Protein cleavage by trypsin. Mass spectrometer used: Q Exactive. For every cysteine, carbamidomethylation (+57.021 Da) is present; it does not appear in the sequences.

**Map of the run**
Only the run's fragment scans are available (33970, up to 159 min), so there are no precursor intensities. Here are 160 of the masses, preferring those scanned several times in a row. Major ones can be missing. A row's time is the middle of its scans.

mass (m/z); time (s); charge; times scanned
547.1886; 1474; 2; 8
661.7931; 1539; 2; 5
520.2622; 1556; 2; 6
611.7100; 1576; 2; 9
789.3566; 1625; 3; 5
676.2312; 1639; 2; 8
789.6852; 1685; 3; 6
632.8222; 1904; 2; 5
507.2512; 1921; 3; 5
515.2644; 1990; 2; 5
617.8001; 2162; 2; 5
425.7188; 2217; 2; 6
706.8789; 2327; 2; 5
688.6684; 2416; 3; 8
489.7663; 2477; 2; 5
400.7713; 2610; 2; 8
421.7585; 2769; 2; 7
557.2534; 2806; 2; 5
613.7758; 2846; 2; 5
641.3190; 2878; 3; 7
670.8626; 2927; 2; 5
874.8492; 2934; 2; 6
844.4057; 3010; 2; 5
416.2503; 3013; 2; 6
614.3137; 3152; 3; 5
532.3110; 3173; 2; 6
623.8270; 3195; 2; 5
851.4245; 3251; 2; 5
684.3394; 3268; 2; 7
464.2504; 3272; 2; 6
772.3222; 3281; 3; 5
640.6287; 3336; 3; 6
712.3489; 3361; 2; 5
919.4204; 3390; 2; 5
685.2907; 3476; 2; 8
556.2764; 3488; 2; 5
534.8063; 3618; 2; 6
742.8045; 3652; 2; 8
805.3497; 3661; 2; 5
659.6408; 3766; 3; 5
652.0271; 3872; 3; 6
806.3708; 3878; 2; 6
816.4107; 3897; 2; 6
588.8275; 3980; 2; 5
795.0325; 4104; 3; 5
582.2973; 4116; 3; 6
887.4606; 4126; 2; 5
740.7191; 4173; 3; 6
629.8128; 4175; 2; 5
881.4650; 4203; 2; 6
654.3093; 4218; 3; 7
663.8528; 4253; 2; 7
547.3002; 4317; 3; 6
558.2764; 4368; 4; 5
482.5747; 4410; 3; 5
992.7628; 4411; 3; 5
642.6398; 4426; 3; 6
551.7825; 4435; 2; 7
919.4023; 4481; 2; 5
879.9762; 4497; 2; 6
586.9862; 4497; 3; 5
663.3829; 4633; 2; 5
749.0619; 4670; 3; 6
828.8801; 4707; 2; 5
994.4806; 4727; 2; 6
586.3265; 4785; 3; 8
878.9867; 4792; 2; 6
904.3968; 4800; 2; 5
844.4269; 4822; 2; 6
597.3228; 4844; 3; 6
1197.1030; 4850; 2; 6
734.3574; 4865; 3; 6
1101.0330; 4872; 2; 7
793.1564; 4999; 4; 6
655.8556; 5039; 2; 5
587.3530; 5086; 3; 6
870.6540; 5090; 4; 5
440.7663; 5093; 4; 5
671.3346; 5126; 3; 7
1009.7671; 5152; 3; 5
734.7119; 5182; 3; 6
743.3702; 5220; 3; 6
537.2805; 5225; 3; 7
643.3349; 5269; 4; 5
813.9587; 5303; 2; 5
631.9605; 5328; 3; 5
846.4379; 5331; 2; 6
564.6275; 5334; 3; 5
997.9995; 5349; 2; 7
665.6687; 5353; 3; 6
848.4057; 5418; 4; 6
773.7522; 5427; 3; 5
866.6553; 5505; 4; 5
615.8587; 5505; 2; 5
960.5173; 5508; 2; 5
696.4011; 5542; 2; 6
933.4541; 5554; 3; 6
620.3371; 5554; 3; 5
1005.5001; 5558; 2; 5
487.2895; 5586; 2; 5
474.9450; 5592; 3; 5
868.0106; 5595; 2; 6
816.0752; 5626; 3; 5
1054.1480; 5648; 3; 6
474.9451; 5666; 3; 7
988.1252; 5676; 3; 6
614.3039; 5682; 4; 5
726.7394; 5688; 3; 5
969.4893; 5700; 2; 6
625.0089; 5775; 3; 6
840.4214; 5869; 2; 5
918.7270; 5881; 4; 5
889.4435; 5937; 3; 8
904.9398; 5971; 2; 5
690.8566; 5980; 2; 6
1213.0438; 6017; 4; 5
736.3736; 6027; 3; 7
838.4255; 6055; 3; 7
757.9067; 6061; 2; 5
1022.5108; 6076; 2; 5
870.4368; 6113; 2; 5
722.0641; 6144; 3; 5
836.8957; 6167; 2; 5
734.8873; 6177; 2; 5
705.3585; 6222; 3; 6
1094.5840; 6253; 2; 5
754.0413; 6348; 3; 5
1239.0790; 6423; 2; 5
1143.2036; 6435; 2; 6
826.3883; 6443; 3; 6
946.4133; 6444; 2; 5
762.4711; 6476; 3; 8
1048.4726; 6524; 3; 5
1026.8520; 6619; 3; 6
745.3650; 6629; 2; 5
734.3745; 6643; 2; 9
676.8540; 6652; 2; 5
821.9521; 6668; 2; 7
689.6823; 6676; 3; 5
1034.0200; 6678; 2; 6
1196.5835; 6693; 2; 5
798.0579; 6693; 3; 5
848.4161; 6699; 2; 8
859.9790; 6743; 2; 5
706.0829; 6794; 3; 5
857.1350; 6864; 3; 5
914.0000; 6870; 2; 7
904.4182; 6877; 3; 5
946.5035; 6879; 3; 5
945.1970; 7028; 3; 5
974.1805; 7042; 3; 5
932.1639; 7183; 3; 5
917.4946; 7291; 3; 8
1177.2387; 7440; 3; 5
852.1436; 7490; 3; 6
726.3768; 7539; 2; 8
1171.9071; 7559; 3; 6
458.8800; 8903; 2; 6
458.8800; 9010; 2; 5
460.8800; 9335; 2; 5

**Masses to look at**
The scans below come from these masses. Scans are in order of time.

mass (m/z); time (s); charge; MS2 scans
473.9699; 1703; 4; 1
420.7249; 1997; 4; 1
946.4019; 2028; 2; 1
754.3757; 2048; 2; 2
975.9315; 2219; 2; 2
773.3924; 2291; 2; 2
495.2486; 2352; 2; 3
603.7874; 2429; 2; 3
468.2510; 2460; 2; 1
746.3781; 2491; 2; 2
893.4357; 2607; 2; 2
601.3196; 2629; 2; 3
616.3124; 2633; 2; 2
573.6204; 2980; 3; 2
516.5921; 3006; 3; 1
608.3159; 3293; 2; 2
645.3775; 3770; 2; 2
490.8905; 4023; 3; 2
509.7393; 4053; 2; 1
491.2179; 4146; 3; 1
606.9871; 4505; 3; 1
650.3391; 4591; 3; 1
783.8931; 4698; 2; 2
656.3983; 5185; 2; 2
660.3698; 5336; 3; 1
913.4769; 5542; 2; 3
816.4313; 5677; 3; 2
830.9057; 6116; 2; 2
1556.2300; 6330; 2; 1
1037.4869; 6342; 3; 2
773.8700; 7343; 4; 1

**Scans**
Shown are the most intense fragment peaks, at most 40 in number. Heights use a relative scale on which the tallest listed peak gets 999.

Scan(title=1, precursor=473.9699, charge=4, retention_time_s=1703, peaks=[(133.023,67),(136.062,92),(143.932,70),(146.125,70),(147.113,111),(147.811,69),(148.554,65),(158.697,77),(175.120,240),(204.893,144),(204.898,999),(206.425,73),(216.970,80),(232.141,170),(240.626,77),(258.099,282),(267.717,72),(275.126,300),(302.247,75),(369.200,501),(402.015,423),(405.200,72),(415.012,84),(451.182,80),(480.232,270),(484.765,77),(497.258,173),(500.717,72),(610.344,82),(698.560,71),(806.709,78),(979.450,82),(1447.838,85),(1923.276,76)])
ID: HHFEDRENSMIQHGR
Assignment confidence: 0.90
Annotated peaks:
175.12 y1
232.14 y2
369.20 y3
497.26 y4
610.34 y5
275.13 b2
480.23 y4-17

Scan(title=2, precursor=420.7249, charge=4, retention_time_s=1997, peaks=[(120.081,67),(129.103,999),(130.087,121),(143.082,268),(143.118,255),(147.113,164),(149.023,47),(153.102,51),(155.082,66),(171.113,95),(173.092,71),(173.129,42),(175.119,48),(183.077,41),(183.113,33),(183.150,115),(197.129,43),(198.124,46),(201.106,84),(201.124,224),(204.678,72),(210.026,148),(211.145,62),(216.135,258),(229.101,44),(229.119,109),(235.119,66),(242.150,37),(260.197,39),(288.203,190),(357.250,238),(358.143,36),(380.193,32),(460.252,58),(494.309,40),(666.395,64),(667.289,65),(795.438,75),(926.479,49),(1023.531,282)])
ID: AAVEASKPMEATHPIK
Assignment confidence: 0.99
Annotated peaks:
147.11 y1
260.20 y2
357.25 y3
494.31 y4
666.40 y6
795.44 y7
926.48 y8
1023.53 y9
143.08 b2
242.15 b3
129.10 y1-18
130.09 y1-17
358.14 internal-PME
667.29 internal-PMEATH

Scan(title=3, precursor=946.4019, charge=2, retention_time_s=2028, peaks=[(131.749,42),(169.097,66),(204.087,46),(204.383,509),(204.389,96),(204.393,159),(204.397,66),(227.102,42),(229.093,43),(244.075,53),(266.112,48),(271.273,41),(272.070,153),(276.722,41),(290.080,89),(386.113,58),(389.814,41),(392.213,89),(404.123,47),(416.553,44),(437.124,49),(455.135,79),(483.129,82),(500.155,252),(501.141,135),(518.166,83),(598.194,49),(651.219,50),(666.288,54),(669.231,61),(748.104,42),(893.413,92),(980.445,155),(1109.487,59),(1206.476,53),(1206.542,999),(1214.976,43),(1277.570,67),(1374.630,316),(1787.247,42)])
ID: ECNNPAPESGGLNCTGSK
Assignment confidence: 0.99
Annotated peaks:
392.21 y4
666.29 y6
893.41 y9
980.45 y10
1109.49 y11
1206.54 y12
1277.57 y13
1374.63 y14
290.08 b2
404.12 b3
518.17 b4
272.07 b2-18
386.11 b3-18
500.16 b4-18
501.14 b4-17
598.19 b5-17
669.23 b6-17
169.10 internal-PA
227.10 internal-PE
229.09 internal-NN

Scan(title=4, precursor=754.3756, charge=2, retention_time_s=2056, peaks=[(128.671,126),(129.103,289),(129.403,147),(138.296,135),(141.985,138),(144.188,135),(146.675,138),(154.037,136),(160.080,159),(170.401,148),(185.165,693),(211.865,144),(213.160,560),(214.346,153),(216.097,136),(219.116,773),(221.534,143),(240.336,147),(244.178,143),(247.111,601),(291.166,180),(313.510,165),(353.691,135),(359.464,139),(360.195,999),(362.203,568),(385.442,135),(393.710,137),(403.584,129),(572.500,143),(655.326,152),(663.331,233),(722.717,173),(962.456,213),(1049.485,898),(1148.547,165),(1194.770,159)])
ID: IVM(+15.99)VSNGQSDVGASK
Assignment confidence: 0.90
Annotated peaks:
362.20 y4
663.33 y7
962.46 y10
1049.49 y11
1148.55 y12
213.16 b2
360.20 b3
129.10 y1-18
185.17 a2
216.10 internal-QS
219.12 internal-VM(+15.99)-28
247.11 internal-VM(+15.99)

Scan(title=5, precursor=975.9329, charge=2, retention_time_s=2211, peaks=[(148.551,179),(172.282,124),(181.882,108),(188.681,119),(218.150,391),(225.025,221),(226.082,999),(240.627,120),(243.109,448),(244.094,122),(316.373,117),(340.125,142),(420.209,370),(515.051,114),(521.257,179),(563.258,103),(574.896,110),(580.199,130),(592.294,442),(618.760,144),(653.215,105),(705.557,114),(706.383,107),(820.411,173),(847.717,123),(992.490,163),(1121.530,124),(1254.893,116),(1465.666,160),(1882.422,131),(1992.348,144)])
ID: NQNEENTETADIATSDAK
Assignment confidence: 0.99
Annotated peaks:
218.15 y2
420.21 y4
521.26 y5
592.29 y6
820.41 y8
992.49 y10
1121.53 y11
1465.67 y14
243.11 b2
226.08 b2-17
340.13 b3-17
244.09 internal-NE

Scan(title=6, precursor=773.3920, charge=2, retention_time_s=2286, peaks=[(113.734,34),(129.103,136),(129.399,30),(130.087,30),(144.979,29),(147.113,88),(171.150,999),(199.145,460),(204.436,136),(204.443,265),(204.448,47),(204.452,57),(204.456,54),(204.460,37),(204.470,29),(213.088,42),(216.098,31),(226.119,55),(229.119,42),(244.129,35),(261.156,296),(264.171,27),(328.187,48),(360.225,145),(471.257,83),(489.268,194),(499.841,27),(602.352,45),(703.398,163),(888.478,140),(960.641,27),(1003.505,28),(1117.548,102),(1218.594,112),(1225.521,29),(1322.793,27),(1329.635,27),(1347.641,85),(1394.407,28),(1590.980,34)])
ID: VVETNDGQTIEVNK
Assignment confidence: 0.99
Annotated peaks:
147.11 y1
261.16 y2
360.23 y3
489.27 y4
602.35 y5
703.40 y6
888.48 y8
1003.51 y9
1117.55 y10
1218.59 y11
1347.64 y12
199.15 b2
328.19 b3
129.10 y1-18
130.09 y1-17
244.13 y2-17
471.26 y4-18
1329.64 y12-18
171.15 a2
216.10 internal-TN
229.12 internal-VE

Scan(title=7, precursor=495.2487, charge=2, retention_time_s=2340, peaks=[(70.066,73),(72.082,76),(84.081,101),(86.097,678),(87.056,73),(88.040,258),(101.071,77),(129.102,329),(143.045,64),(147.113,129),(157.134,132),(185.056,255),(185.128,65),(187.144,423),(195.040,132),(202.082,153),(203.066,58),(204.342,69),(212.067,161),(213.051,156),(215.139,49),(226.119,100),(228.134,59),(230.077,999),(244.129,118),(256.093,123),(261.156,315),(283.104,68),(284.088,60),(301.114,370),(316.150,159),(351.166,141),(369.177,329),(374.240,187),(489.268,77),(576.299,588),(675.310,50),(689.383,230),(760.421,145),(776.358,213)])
ID: DNAISDLNK
Assignment confidence: 0.99
Annotated peaks:
147.11 y1
261.16 y2
374.24 y3
489.27 y4
576.30 y5
689.38 y6
760.42 y7
230.08 b2
301.11 b3
129.10 y1-18
244.13 y2-17
212.07 b2-18
213.05 b2-17
283.10 b3-18
284.09 b3-17
88.04 a1
202.08 a2
157.13 internal-AI-28
185.06 internal-SD-18
185.13 internal-AI
203.07 internal-SD
228.13 internal-LN
316.15 internal-ISD
84.08 imm(K-17)
86.10 imm(L/I)
87.06 imm(N)

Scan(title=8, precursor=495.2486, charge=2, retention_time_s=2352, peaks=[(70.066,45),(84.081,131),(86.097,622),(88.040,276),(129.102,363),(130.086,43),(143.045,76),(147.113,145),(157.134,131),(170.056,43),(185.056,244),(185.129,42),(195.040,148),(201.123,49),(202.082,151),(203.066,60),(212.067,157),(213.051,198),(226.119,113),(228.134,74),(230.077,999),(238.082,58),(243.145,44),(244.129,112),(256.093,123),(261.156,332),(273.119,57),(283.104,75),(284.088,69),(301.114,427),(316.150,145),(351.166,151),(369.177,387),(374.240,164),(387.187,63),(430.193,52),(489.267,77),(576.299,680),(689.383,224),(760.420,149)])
The same precursor as scan 7 and at about the same time. Shared peaks include scan 7's b3, y1, y2, y3, y4, y5, y6 and y7.
ID: DNAISDLNK
Assignment confidence: 0.99
Annotated peaks:
147.11 y1
261.16 y2
374.24 y3
489.27 y4
576.30 y5
689.38 y6
760.42 y7
230.08 b2
301.11 b3
129.10 y1-18
130.09 y1-17
243.15 y2-18
244.13 y2-17
212.07 b2-18
213.05 b2-17
283.10 b3-18
284.09 b3-17
88.04 a1
202.08 a2
273.12 a3
157.13 internal-AI-28
185.06 internal-SD-18
185.13 internal-AI
201.12 internal-IS
203.07 internal-SD
228.13 internal-LN
316.15 internal-ISD
387.19 internal-AISD
430.19 internal-SDLN
84.08 imm(K-17)
86.10 imm(L/I)

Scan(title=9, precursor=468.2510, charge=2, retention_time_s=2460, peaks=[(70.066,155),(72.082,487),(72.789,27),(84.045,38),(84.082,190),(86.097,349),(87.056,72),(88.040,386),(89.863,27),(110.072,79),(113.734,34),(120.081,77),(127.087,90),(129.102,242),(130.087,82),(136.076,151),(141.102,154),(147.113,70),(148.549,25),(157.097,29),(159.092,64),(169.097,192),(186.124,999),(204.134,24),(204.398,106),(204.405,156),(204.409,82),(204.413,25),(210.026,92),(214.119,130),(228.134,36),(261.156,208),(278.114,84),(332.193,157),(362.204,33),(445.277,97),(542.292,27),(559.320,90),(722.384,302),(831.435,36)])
ID: NVYNLAGGK
Assignment confidence: 0.99
Annotated peaks:
147.11 y1
204.13 y2
261.16 y3
332.19 y4
445.28 y5
559.32 y6
722.38 y7
214.12 b2
129.10 y1-18
130.09 y1-17
542.29 y6-17
87.06 a1
186.12 a2
228.13 internal-NL
278.11 internal-YN
72.08 imm(V)
84.08 imm(K-17)
86.10 imm(L/I)
136.08 imm(Y)

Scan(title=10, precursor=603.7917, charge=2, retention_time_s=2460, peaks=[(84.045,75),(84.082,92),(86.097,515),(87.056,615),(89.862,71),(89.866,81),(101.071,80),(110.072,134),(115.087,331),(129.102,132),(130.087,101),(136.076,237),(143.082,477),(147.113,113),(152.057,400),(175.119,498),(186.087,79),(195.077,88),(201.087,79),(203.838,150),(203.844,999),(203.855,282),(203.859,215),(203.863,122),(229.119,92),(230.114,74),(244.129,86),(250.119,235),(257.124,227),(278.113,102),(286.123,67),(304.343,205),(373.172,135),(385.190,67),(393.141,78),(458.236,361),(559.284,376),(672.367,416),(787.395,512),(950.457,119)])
ID: AANYDITPADR
Assignment confidence: 0.99
Annotated peaks:
175.12 y1
458.24 y4
559.28 y5
672.37 y6
787.40 y7
950.46 y8
143.08 b2
257.12 b3
115.09 a2
186.09 internal-AN
229.12 internal-DI
250.12 internal-NY-28
278.11 internal-NY
393.14 internal-NYD
86.10 imm(L/I)
87.06 imm(N)
136.08 imm(Y)

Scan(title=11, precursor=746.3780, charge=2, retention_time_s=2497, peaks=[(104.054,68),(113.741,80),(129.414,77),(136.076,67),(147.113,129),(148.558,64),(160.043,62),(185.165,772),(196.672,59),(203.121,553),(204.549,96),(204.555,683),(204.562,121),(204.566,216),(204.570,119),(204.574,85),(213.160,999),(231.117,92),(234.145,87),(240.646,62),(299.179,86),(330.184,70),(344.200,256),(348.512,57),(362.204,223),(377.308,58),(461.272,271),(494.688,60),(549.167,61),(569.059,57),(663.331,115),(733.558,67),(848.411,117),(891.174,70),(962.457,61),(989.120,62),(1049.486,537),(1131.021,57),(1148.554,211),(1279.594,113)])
Relative to scan 4, this peptide measures about 16.00 Da lighter. Recurring here: that scan's b2, y4, y7, y10, y11 and y12. Shifted by that mass: scan 4's b3 to 344.20.
ID: IVMVSNGQSDVGASK
Assignment confidence: 0.99
Annotated peaks:
147.11 y1
234.15 y2
362.20 y4
461.27 y5
663.33 y7
848.41 y9
962.46 y10
1049.49 y11
1148.55 y12
1279.59 y13
213.16 b2
344.20 b3
185.17 a2
203.12 internal-VM-28
231.12 internal-VM
330.18 internal-VMV
104.05 imm(M)

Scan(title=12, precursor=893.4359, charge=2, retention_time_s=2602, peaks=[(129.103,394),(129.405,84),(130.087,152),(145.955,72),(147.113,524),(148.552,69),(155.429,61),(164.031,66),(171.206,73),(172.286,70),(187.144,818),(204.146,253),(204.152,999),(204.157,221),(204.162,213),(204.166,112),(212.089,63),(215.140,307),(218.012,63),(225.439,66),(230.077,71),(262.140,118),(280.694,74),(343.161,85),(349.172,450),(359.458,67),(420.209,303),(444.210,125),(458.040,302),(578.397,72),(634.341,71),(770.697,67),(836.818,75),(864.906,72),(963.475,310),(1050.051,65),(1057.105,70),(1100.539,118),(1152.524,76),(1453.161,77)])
ID: no reliable match

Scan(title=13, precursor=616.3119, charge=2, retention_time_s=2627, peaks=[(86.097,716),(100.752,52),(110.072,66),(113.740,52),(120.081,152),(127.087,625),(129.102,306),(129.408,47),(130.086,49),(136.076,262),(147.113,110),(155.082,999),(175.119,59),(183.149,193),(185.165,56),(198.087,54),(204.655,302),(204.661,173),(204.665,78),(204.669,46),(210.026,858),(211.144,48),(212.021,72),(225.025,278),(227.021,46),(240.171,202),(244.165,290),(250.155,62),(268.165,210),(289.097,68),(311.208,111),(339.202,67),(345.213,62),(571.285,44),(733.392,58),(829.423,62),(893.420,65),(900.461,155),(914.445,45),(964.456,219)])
ID: GPIACGIM(+15.99)ATPK
Assignment confidence: 0.99
Annotated peaks:
147.11 y1
244.17 y2
345.21 y3
733.39 y7
893.42 y8
964.46 y9
155.08 b2
268.17 b3
339.20 b4
129.10 y1-18
130.09 y1-17
829.42 y8-64
900.46 y9-64
250.16 b3-18
127.09 a2
240.17 a3
311.21 a4
183.15 internal-PI-28
211.14 internal-PI
289.10 internal-ACG
86.10 imm(L/I)

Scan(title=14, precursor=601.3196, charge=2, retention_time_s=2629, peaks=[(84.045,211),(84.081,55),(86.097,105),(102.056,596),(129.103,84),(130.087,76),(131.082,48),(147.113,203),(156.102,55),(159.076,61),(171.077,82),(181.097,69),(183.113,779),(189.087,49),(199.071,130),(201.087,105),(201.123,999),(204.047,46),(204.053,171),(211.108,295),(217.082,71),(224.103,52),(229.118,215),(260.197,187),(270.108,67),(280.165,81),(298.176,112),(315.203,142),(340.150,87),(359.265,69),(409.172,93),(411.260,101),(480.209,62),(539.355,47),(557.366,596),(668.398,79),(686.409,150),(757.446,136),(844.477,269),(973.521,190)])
ID: EVESAEPTVLK
Assignment confidence: 0.99
Annotated peaks:
147.11 y1
260.20 y2
359.27 y3
557.37 y5
686.41 y6
757.45 y7
844.48 y8
973.52 y9
229.12 b2
129.10 y1-18
130.09 y1-17
539.36 y5-18
668.40 y6-18
211.11 b2-18
340.15 b3-18
102.06 a1
201.12 a2
131.08 internal-SA-28
159.08 internal-SA
189.09 internal-ES-28
199.07 internal-ES-18
201.09 internal-AE
217.08 internal-ES
280.17 internal-PTV-18
298.18 internal-PTV
411.26 internal-PTVL
84.05 imm(E-18)
84.08 imm(K-17)
86.10 imm(L/I)

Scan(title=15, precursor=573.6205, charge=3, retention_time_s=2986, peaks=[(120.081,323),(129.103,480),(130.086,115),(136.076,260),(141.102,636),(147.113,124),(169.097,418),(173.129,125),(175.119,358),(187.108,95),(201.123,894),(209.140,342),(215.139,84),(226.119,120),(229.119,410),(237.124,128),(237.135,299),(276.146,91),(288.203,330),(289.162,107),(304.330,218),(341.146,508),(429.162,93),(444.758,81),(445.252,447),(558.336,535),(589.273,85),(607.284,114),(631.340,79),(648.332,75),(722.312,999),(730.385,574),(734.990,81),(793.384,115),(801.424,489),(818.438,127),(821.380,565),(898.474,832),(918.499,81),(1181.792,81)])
ID: HVGPDTDVPAGDIGVGGR
Assignment confidence: 0.99
Annotated peaks:
175.12 y1
289.16 y3
445.25 y5
558.34 y6
730.39 y8
801.42 y9
898.47 y10
237.14 b2
607.28 b6
722.31 b7
821.38 b8
276.15 b3-18
589.27 b6-18
209.14 a2
793.38 a8
141.10 internal-PA-28
169.10 internal-PA
201.12 internal-DI-28
226.12 internal-PAG
229.12 internal-DI
341.15 internal-PAGD
429.16 internal-PDTD

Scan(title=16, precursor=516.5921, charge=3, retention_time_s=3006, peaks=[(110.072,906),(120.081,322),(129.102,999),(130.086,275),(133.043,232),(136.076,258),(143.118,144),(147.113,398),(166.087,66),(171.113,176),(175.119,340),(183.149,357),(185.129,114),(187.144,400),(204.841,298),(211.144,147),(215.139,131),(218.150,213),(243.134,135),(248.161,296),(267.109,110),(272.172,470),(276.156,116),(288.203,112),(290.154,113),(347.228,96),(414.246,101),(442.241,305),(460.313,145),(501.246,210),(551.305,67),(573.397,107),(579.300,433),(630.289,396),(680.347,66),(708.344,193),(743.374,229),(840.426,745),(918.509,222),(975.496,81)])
ID: DRGLHEPLEYYR
Assignment confidence: 0.99
Annotated peaks:
175.12 y1
501.25 y3
630.29 y4
743.37 y5
840.43 y6
442.24 b4
579.30 b5
290.15 b5(2+)
708.34 b6
414.25 a4
551.31 a5
680.35 a6
110.07 imm(H)
136.08 imm(Y)

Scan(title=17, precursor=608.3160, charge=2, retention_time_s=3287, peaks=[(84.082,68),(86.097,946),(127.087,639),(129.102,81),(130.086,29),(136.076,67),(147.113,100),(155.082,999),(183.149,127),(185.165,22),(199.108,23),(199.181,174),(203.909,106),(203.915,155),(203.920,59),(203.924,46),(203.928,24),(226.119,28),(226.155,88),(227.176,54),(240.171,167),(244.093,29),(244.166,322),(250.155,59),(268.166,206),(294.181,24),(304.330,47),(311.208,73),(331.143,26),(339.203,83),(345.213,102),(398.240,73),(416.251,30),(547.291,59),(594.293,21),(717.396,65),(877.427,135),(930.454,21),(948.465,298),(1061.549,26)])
Against scan 13, this peptide measures about 15.99 Da lighter. Recurring here: scan 13's b2, b3, b4, y1, y2 and y3. Shifted by that mass: that scan's y7 to 717.40, y8 to 877.43, y9 to 948.47.
ID: GPIACGIMATPK
Assignment confidence: 0.99
Annotated peaks:
147.11 y1
244.17 y2
345.21 y3
416.25 y4
547.29 y5
717.40 y7
877.43 y8
948.47 y9
1061.55 y10
155.08 b2
268.17 b3
339.20 b4
129.10 y1-18
130.09 y1-17
226.16 y2-18
398.24 y4-18
930.45 y9-18
250.16 b3-18
127.09 a2
240.17 a3
311.21 a4
199.11 internal-TP
331.14 internal-CGI
84.08 imm(K-17)
86.10 imm(L/I)

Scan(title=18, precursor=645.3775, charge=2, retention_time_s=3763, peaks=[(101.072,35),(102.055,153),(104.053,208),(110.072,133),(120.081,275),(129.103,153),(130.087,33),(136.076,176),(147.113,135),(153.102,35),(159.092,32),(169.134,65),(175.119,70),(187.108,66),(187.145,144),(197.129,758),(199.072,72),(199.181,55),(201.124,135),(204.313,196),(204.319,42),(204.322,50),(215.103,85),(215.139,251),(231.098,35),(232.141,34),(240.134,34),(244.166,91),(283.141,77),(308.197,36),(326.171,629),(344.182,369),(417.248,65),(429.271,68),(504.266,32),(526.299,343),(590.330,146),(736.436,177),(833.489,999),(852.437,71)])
ID: LTEIPPLPGQPK
Assignment confidence: 0.98
Annotated peaks:
147.11 y1
244.17 y2
526.30 y5
736.44 y7
833.49 y8
417.25 y8(2+)
215.14 b2
344.18 b3
129.10 y1-18
130.09 y1-17
197.13 b2-18
326.17 b3-18
187.15 a2
231.10 internal-TE
283.14 internal-PGQ
308.20 internal-IPP
590.33 internal-PPLPGQ
101.07 imm(Q)
102.06 imm(E)

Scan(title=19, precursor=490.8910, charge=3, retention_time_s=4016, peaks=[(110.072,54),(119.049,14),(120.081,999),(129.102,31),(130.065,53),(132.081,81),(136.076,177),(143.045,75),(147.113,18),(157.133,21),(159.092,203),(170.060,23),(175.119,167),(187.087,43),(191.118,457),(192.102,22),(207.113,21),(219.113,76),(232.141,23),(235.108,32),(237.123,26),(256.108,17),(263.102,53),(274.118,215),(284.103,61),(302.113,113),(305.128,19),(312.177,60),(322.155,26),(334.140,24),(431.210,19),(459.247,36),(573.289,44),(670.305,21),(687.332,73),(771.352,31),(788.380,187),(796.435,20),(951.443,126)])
ID: AFDWYTNNFHR
Assignment confidence: 0.99
Annotated peaks:
175.12 y1
312.18 y2
459.25 y3
573.29 y4
687.33 y5
788.38 y6
951.44 y7
219.11 b2
334.14 b3
670.31 y5-17
771.35 y6-17
191.12 a2
235.11 internal-FD-28
263.10 internal-FD
274.12 internal-DW-28
302.11 internal-DW
110.07 imm(H)
120.08 imm(F)
136.08 imm(Y)
159.09 imm(W)

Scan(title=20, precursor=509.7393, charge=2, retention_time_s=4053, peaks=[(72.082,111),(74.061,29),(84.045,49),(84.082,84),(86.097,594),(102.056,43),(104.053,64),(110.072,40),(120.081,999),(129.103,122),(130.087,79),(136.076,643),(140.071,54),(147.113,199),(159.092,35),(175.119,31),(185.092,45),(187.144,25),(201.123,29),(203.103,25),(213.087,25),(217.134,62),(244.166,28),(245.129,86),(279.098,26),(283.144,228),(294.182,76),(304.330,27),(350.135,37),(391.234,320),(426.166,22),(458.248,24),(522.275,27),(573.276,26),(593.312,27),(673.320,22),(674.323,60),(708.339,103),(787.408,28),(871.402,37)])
ID: FYDAMPFK
Assignment confidence: 0.99
Annotated peaks:
147.11 y1
294.18 y2
391.23 y3
522.28 y4
593.31 y5
708.34 y6
871.40 y7
426.17 b3
129.10 y1-18
130.09 y1-17
283.14 a2
217.13 internal-PF-28
245.13 internal-PF
279.10 internal-YD
350.14 internal-YDA
84.08 imm(K-17)
104.05 imm(M)
120.08 imm(F)
136.08 imm(Y)

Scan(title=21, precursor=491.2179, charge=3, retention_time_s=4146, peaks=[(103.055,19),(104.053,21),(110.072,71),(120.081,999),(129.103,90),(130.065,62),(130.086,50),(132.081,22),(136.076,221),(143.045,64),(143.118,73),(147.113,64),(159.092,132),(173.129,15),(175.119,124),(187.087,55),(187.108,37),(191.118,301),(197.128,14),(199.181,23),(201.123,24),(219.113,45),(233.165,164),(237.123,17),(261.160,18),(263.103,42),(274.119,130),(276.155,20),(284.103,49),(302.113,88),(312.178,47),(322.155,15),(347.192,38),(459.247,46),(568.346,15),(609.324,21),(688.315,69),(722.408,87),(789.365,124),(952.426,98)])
Against scan 19, this peptide measures about 0.98 Da heavier. Recurring here: scan 19's b2, y1, y2 and y3. Shifted by that mass: that scan's y5 to 688.32, y6 to 789.37, y7 to 952.43.
ID: AFDWYTNN(+0.98)FHR
Assignment confidence: 0.65
Competing matches: AFDWYTN(+0.98)NFHR [0.35]
Annotated peaks (best match):
175.12 y1
312.18 y2
459.25 y3
688.32 y5
789.37 y6
952.43 y7
219.11 b2
191.12 a2
263.10 internal-FD
274.12 internal-DW-28
302.11 internal-DW
110.07 imm(H)
120.08 imm(F)
136.08 imm(Y)
159.09 imm(W)

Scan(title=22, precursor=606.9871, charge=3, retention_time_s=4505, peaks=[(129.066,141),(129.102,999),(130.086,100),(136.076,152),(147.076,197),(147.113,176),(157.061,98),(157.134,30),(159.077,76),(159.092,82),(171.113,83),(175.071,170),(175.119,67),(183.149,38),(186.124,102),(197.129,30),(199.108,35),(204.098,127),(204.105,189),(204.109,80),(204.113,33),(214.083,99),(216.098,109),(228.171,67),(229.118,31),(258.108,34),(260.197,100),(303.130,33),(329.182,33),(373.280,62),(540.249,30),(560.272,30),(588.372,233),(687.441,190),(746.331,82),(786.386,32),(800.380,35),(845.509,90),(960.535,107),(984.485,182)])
ID: SSGAGKEEIDSAVSQLLK
Assignment confidence: 0.99
Annotated peaks:
147.11 y1
260.20 y2
373.28 y3
588.37 y5
687.44 y6
845.51 y8
960.54 y9
175.07 b2
303.13 b4
746.33 b8
129.10 y1-18
130.09 y1-17
157.06 b2-18
214.08 b3-18
147.08 a2
204.10 a3
129.07 internal-GA
159.08 internal-SA
171.11 internal-AV
186.12 internal-GK
216.10 internal-SQ
229.12 internal-ID
329.18 internal-SQL

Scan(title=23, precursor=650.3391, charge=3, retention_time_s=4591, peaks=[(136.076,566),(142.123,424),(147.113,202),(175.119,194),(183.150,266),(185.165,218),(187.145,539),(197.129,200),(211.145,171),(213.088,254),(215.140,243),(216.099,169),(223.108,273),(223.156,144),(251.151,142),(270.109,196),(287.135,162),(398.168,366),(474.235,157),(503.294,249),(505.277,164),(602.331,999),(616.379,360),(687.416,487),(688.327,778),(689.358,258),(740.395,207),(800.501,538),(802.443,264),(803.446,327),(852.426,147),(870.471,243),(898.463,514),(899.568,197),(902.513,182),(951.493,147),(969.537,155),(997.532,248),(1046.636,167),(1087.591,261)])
ID: ITSQDENDFVLALAREK
Assignment confidence: 0.99
Annotated peaks:
147.11 y1
503.29 y4
616.38 y5
687.42 y6
800.50 y7
899.57 y8
1046.64 y9
215.14 b2
197.13 b2-18
187.15 a2

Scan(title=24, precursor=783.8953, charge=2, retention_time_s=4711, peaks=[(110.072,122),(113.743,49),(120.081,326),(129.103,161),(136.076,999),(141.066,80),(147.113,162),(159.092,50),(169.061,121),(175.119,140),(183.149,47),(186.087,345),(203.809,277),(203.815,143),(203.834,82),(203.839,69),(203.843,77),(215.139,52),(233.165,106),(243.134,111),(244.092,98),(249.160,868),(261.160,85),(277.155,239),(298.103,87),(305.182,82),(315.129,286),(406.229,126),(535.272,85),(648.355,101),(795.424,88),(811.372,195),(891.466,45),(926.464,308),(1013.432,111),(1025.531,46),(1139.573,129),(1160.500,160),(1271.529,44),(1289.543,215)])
ID: ANELNVMFIETSAK
Assignment confidence: 0.99
Annotated peaks:
147.11 y1
305.18 y3
406.23 y4
535.27 y5
648.36 y6
795.42 y7
926.46 y8
1025.53 y9
1139.57 y10
186.09 b2
315.13 b3
129.10 y1-18
169.06 b2-17
298.10 b3-17
120.08 imm(F)

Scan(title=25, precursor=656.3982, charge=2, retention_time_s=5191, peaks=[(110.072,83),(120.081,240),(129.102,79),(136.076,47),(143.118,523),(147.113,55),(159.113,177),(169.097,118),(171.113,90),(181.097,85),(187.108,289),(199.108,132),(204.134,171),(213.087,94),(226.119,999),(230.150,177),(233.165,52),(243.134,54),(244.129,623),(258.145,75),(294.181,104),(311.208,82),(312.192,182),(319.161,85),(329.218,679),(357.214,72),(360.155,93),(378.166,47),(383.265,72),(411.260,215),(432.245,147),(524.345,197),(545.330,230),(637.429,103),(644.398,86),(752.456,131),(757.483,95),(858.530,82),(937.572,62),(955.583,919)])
ID: VSGIPTLVLLDGK
Assignment confidence: 0.99
Annotated peaks:
147.11 y1
204.13 y2
319.16 y3
432.25 y4
545.33 y5
644.40 y6
757.48 y7
858.53 y8
955.58 y9
187.11 b2
244.13 b3
357.21 b4
129.10 y1-18
937.57 y9-18
169.10 b2-18
226.12 b3-18
159.11 a2
329.22 a4
143.12 internal-GI-28
171.11 internal-GI
181.10 internal-PT-18
199.11 internal-PT
258.15 internal-SGI
294.18 internal-IPT-18
312.19 internal-IPT
411.26 internal-PTLV
524.35 internal-PTLVL
637.43 internal-PTLVLL

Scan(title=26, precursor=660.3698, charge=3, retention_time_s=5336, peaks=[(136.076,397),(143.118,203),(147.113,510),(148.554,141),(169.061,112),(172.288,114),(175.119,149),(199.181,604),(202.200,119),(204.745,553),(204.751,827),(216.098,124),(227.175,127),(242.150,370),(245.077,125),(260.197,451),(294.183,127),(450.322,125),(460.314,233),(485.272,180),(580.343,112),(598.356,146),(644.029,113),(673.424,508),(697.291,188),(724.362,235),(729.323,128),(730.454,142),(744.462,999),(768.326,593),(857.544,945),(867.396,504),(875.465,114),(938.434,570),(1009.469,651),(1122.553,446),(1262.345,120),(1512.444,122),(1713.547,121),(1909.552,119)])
ID: NSTHQEAVAALIANVSLIK
Assignment confidence: 0.99
Annotated peaks:
147.11 y1
260.20 y2
460.31 y4
673.42 y6
744.46 y7
857.54 y8
697.29 b6
768.33 b7
867.40 b8
938.43 b9
1009.47 b10
1122.55 b11
199.18 internal-LI-28
227.18 internal-LI
242.15 internal-AVA

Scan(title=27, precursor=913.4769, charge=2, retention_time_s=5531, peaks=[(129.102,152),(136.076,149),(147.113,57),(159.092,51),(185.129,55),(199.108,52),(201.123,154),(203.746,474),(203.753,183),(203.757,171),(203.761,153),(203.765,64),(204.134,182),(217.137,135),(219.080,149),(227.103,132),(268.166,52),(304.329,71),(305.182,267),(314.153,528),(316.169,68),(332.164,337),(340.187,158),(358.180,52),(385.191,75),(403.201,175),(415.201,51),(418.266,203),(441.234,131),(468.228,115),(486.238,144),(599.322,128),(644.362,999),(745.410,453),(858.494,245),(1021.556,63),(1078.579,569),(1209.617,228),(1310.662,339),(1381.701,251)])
ID: ISMLATMGYITPEITGK
Assignment confidence: 0.50
Competing matches: IAM(+15.99)LATMGYITPEITGK [0.50]
Annotated peaks (best match):
147.11 y1
204.13 y2
305.18 y3
418.27 y4
644.36 y6
745.41 y7
858.49 y8
1021.56 y9
1078.58 y10
1209.62 y11
1310.66 y12
1381.70 y13
201.12 b2
332.16 b3
129.10 y1-18
314.15 b3-18
599.32 b6-18
185.13 internal-LA
199.11 internal-TP
219.08 internal-SM
227.10 internal-PE
316.17 internal-MLA
340.19 internal-PEI
403.20 internal-SMLA
441.23 internal-ITPE
136.08 imm(Y)

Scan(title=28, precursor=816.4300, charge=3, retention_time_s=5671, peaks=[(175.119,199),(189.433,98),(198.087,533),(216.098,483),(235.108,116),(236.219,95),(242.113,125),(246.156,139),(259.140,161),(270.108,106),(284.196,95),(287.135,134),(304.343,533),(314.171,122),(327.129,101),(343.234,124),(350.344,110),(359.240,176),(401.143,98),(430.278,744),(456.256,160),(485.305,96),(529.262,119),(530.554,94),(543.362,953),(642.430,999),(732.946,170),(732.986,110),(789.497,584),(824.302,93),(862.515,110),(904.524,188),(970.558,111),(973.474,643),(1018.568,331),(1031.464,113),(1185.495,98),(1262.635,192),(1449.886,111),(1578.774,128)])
ID: ASGAELVKITSQDENDFVLALAR
Assignment confidence: 0.99
Annotated peaks:
175.12 y1
246.16 y2
359.24 y3
430.28 y4
543.36 y5
642.43 y6
789.50 y7
904.52 y8
1018.57 y9
1262.64 y11
1578.77 y14
216.10 b3
287.14 b4
529.26 b6
970.56 b10
198.09 b3-18
259.14 a4
284.20 internal-VLA
314.17 internal-AEL
343.23 internal-KIT

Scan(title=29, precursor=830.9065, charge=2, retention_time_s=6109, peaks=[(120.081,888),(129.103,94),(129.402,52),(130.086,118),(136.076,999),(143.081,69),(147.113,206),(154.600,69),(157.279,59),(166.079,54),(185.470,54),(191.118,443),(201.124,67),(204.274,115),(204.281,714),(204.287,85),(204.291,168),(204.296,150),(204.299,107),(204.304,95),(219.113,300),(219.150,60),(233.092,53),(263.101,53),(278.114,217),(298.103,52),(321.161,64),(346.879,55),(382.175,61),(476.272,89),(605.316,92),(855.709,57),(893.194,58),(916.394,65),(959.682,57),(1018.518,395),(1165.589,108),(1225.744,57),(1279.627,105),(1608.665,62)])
ID: AFYNFGGWLEDTIK
Assignment confidence: 0.99
Annotated peaks:
147.11 y1
476.27 y4
605.32 y5
1018.52 y9
1165.59 y10
1279.63 y11
219.11 b2
382.18 b3
129.10 y1-18
130.09 y1-17
191.12 a2
278.11 internal-YN
120.08 imm(F)
136.08 imm(Y)

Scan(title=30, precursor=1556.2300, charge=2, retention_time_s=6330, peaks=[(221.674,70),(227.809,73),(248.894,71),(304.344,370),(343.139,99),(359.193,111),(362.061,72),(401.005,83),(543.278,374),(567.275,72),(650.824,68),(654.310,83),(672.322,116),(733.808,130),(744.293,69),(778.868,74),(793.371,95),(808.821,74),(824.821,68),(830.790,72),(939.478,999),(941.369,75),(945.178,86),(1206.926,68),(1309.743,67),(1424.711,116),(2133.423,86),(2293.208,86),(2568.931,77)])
ID: NASNYFAEIEQSAFNPASMVPGIEPSPDK at M+1
Assignment confidence: 0.60
Competing matches: something else [0.40]
Annotated peaks:
359.19 y3
543.28 y5
672.32 y6
939.48 y9
1424.71 y14
654.31 y6-18

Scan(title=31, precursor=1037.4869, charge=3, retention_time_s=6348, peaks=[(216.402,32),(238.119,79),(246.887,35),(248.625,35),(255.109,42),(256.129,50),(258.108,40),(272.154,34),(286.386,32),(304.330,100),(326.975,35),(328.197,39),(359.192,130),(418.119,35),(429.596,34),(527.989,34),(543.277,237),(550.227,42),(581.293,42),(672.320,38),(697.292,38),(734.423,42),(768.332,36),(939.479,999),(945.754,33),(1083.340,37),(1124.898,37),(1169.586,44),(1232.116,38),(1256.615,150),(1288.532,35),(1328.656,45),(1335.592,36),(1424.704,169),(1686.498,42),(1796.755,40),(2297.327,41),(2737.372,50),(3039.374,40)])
ID: NASNYFAEIEQSAFNPASMVPGIEPSPDK
Assignment confidence: 0.90
Annotated peaks:
359.19 y3
543.28 y5
672.32 y6
939.48 y9
1169.59 y11
1256.62 y12
1424.70 y14
550.23 b5
697.29 b6
768.33 b7
255.11 b3-18
238.12 internal-PAS-18
256.13 internal-PAS
258.11 internal-EQ
581.29 internal-PGIEPS

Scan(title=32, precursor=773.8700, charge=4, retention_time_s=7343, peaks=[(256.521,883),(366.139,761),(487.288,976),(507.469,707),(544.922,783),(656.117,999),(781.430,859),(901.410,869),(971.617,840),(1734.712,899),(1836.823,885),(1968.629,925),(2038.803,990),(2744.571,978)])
ID: unknown

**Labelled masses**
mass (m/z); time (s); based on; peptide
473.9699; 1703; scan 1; HHFEDRENSMIQHGR
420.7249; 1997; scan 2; AAVEASKPMEATHPIK
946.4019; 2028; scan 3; ECNNPAPESGGLNCTGSK
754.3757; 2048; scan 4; IVM(+15.99)VSNGQSDVGASK
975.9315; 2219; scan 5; NQNEENTETADIATSDAK
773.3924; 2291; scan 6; VVETNDGQTIEVNK
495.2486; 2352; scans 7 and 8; DNAISDLNK
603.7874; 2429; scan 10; AANYDITPADR
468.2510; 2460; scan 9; NVYNLAGGK
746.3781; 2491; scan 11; IVMVSNGQSDVGASK
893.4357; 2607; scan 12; no label
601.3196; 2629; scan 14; EVESAEPTVLK
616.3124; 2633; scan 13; GPIACGIM(+15.99)ATPK
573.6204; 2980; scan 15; HVGPDTDVPAGDIGVGGR
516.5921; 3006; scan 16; DRGLHEPLEYYR
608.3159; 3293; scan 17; GPIACGIMATPK
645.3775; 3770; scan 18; LTEIPPLPGQPK
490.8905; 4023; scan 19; AFDWYTNNFHR
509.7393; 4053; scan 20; FYDAMPFK
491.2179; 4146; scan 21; AFDWYTNN(+0.98)FHR (site uncertain)
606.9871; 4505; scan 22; SSGAGKEEIDSAVSQLLK
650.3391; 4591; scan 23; ITSQDENDFVLALAREK
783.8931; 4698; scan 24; ANELNVMFIETSAK
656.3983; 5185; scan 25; VSGIPTLVLLDGK
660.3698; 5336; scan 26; NSTHQEAVAALIANVSLIK
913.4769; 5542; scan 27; ISMLATMGYITPEITGK (uncertain)
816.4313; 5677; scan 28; ASGAELVKITSQDENDFVLALAR
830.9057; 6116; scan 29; AFYNFGGWLEDTIK
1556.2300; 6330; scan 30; NASNYFAEIEQSAFNPASMVPGIEPSPDK at M+1 (uncertain)
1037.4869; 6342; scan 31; NASNYFAEIEQSAFNPASMVPGIEPSPDK
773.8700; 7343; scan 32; no label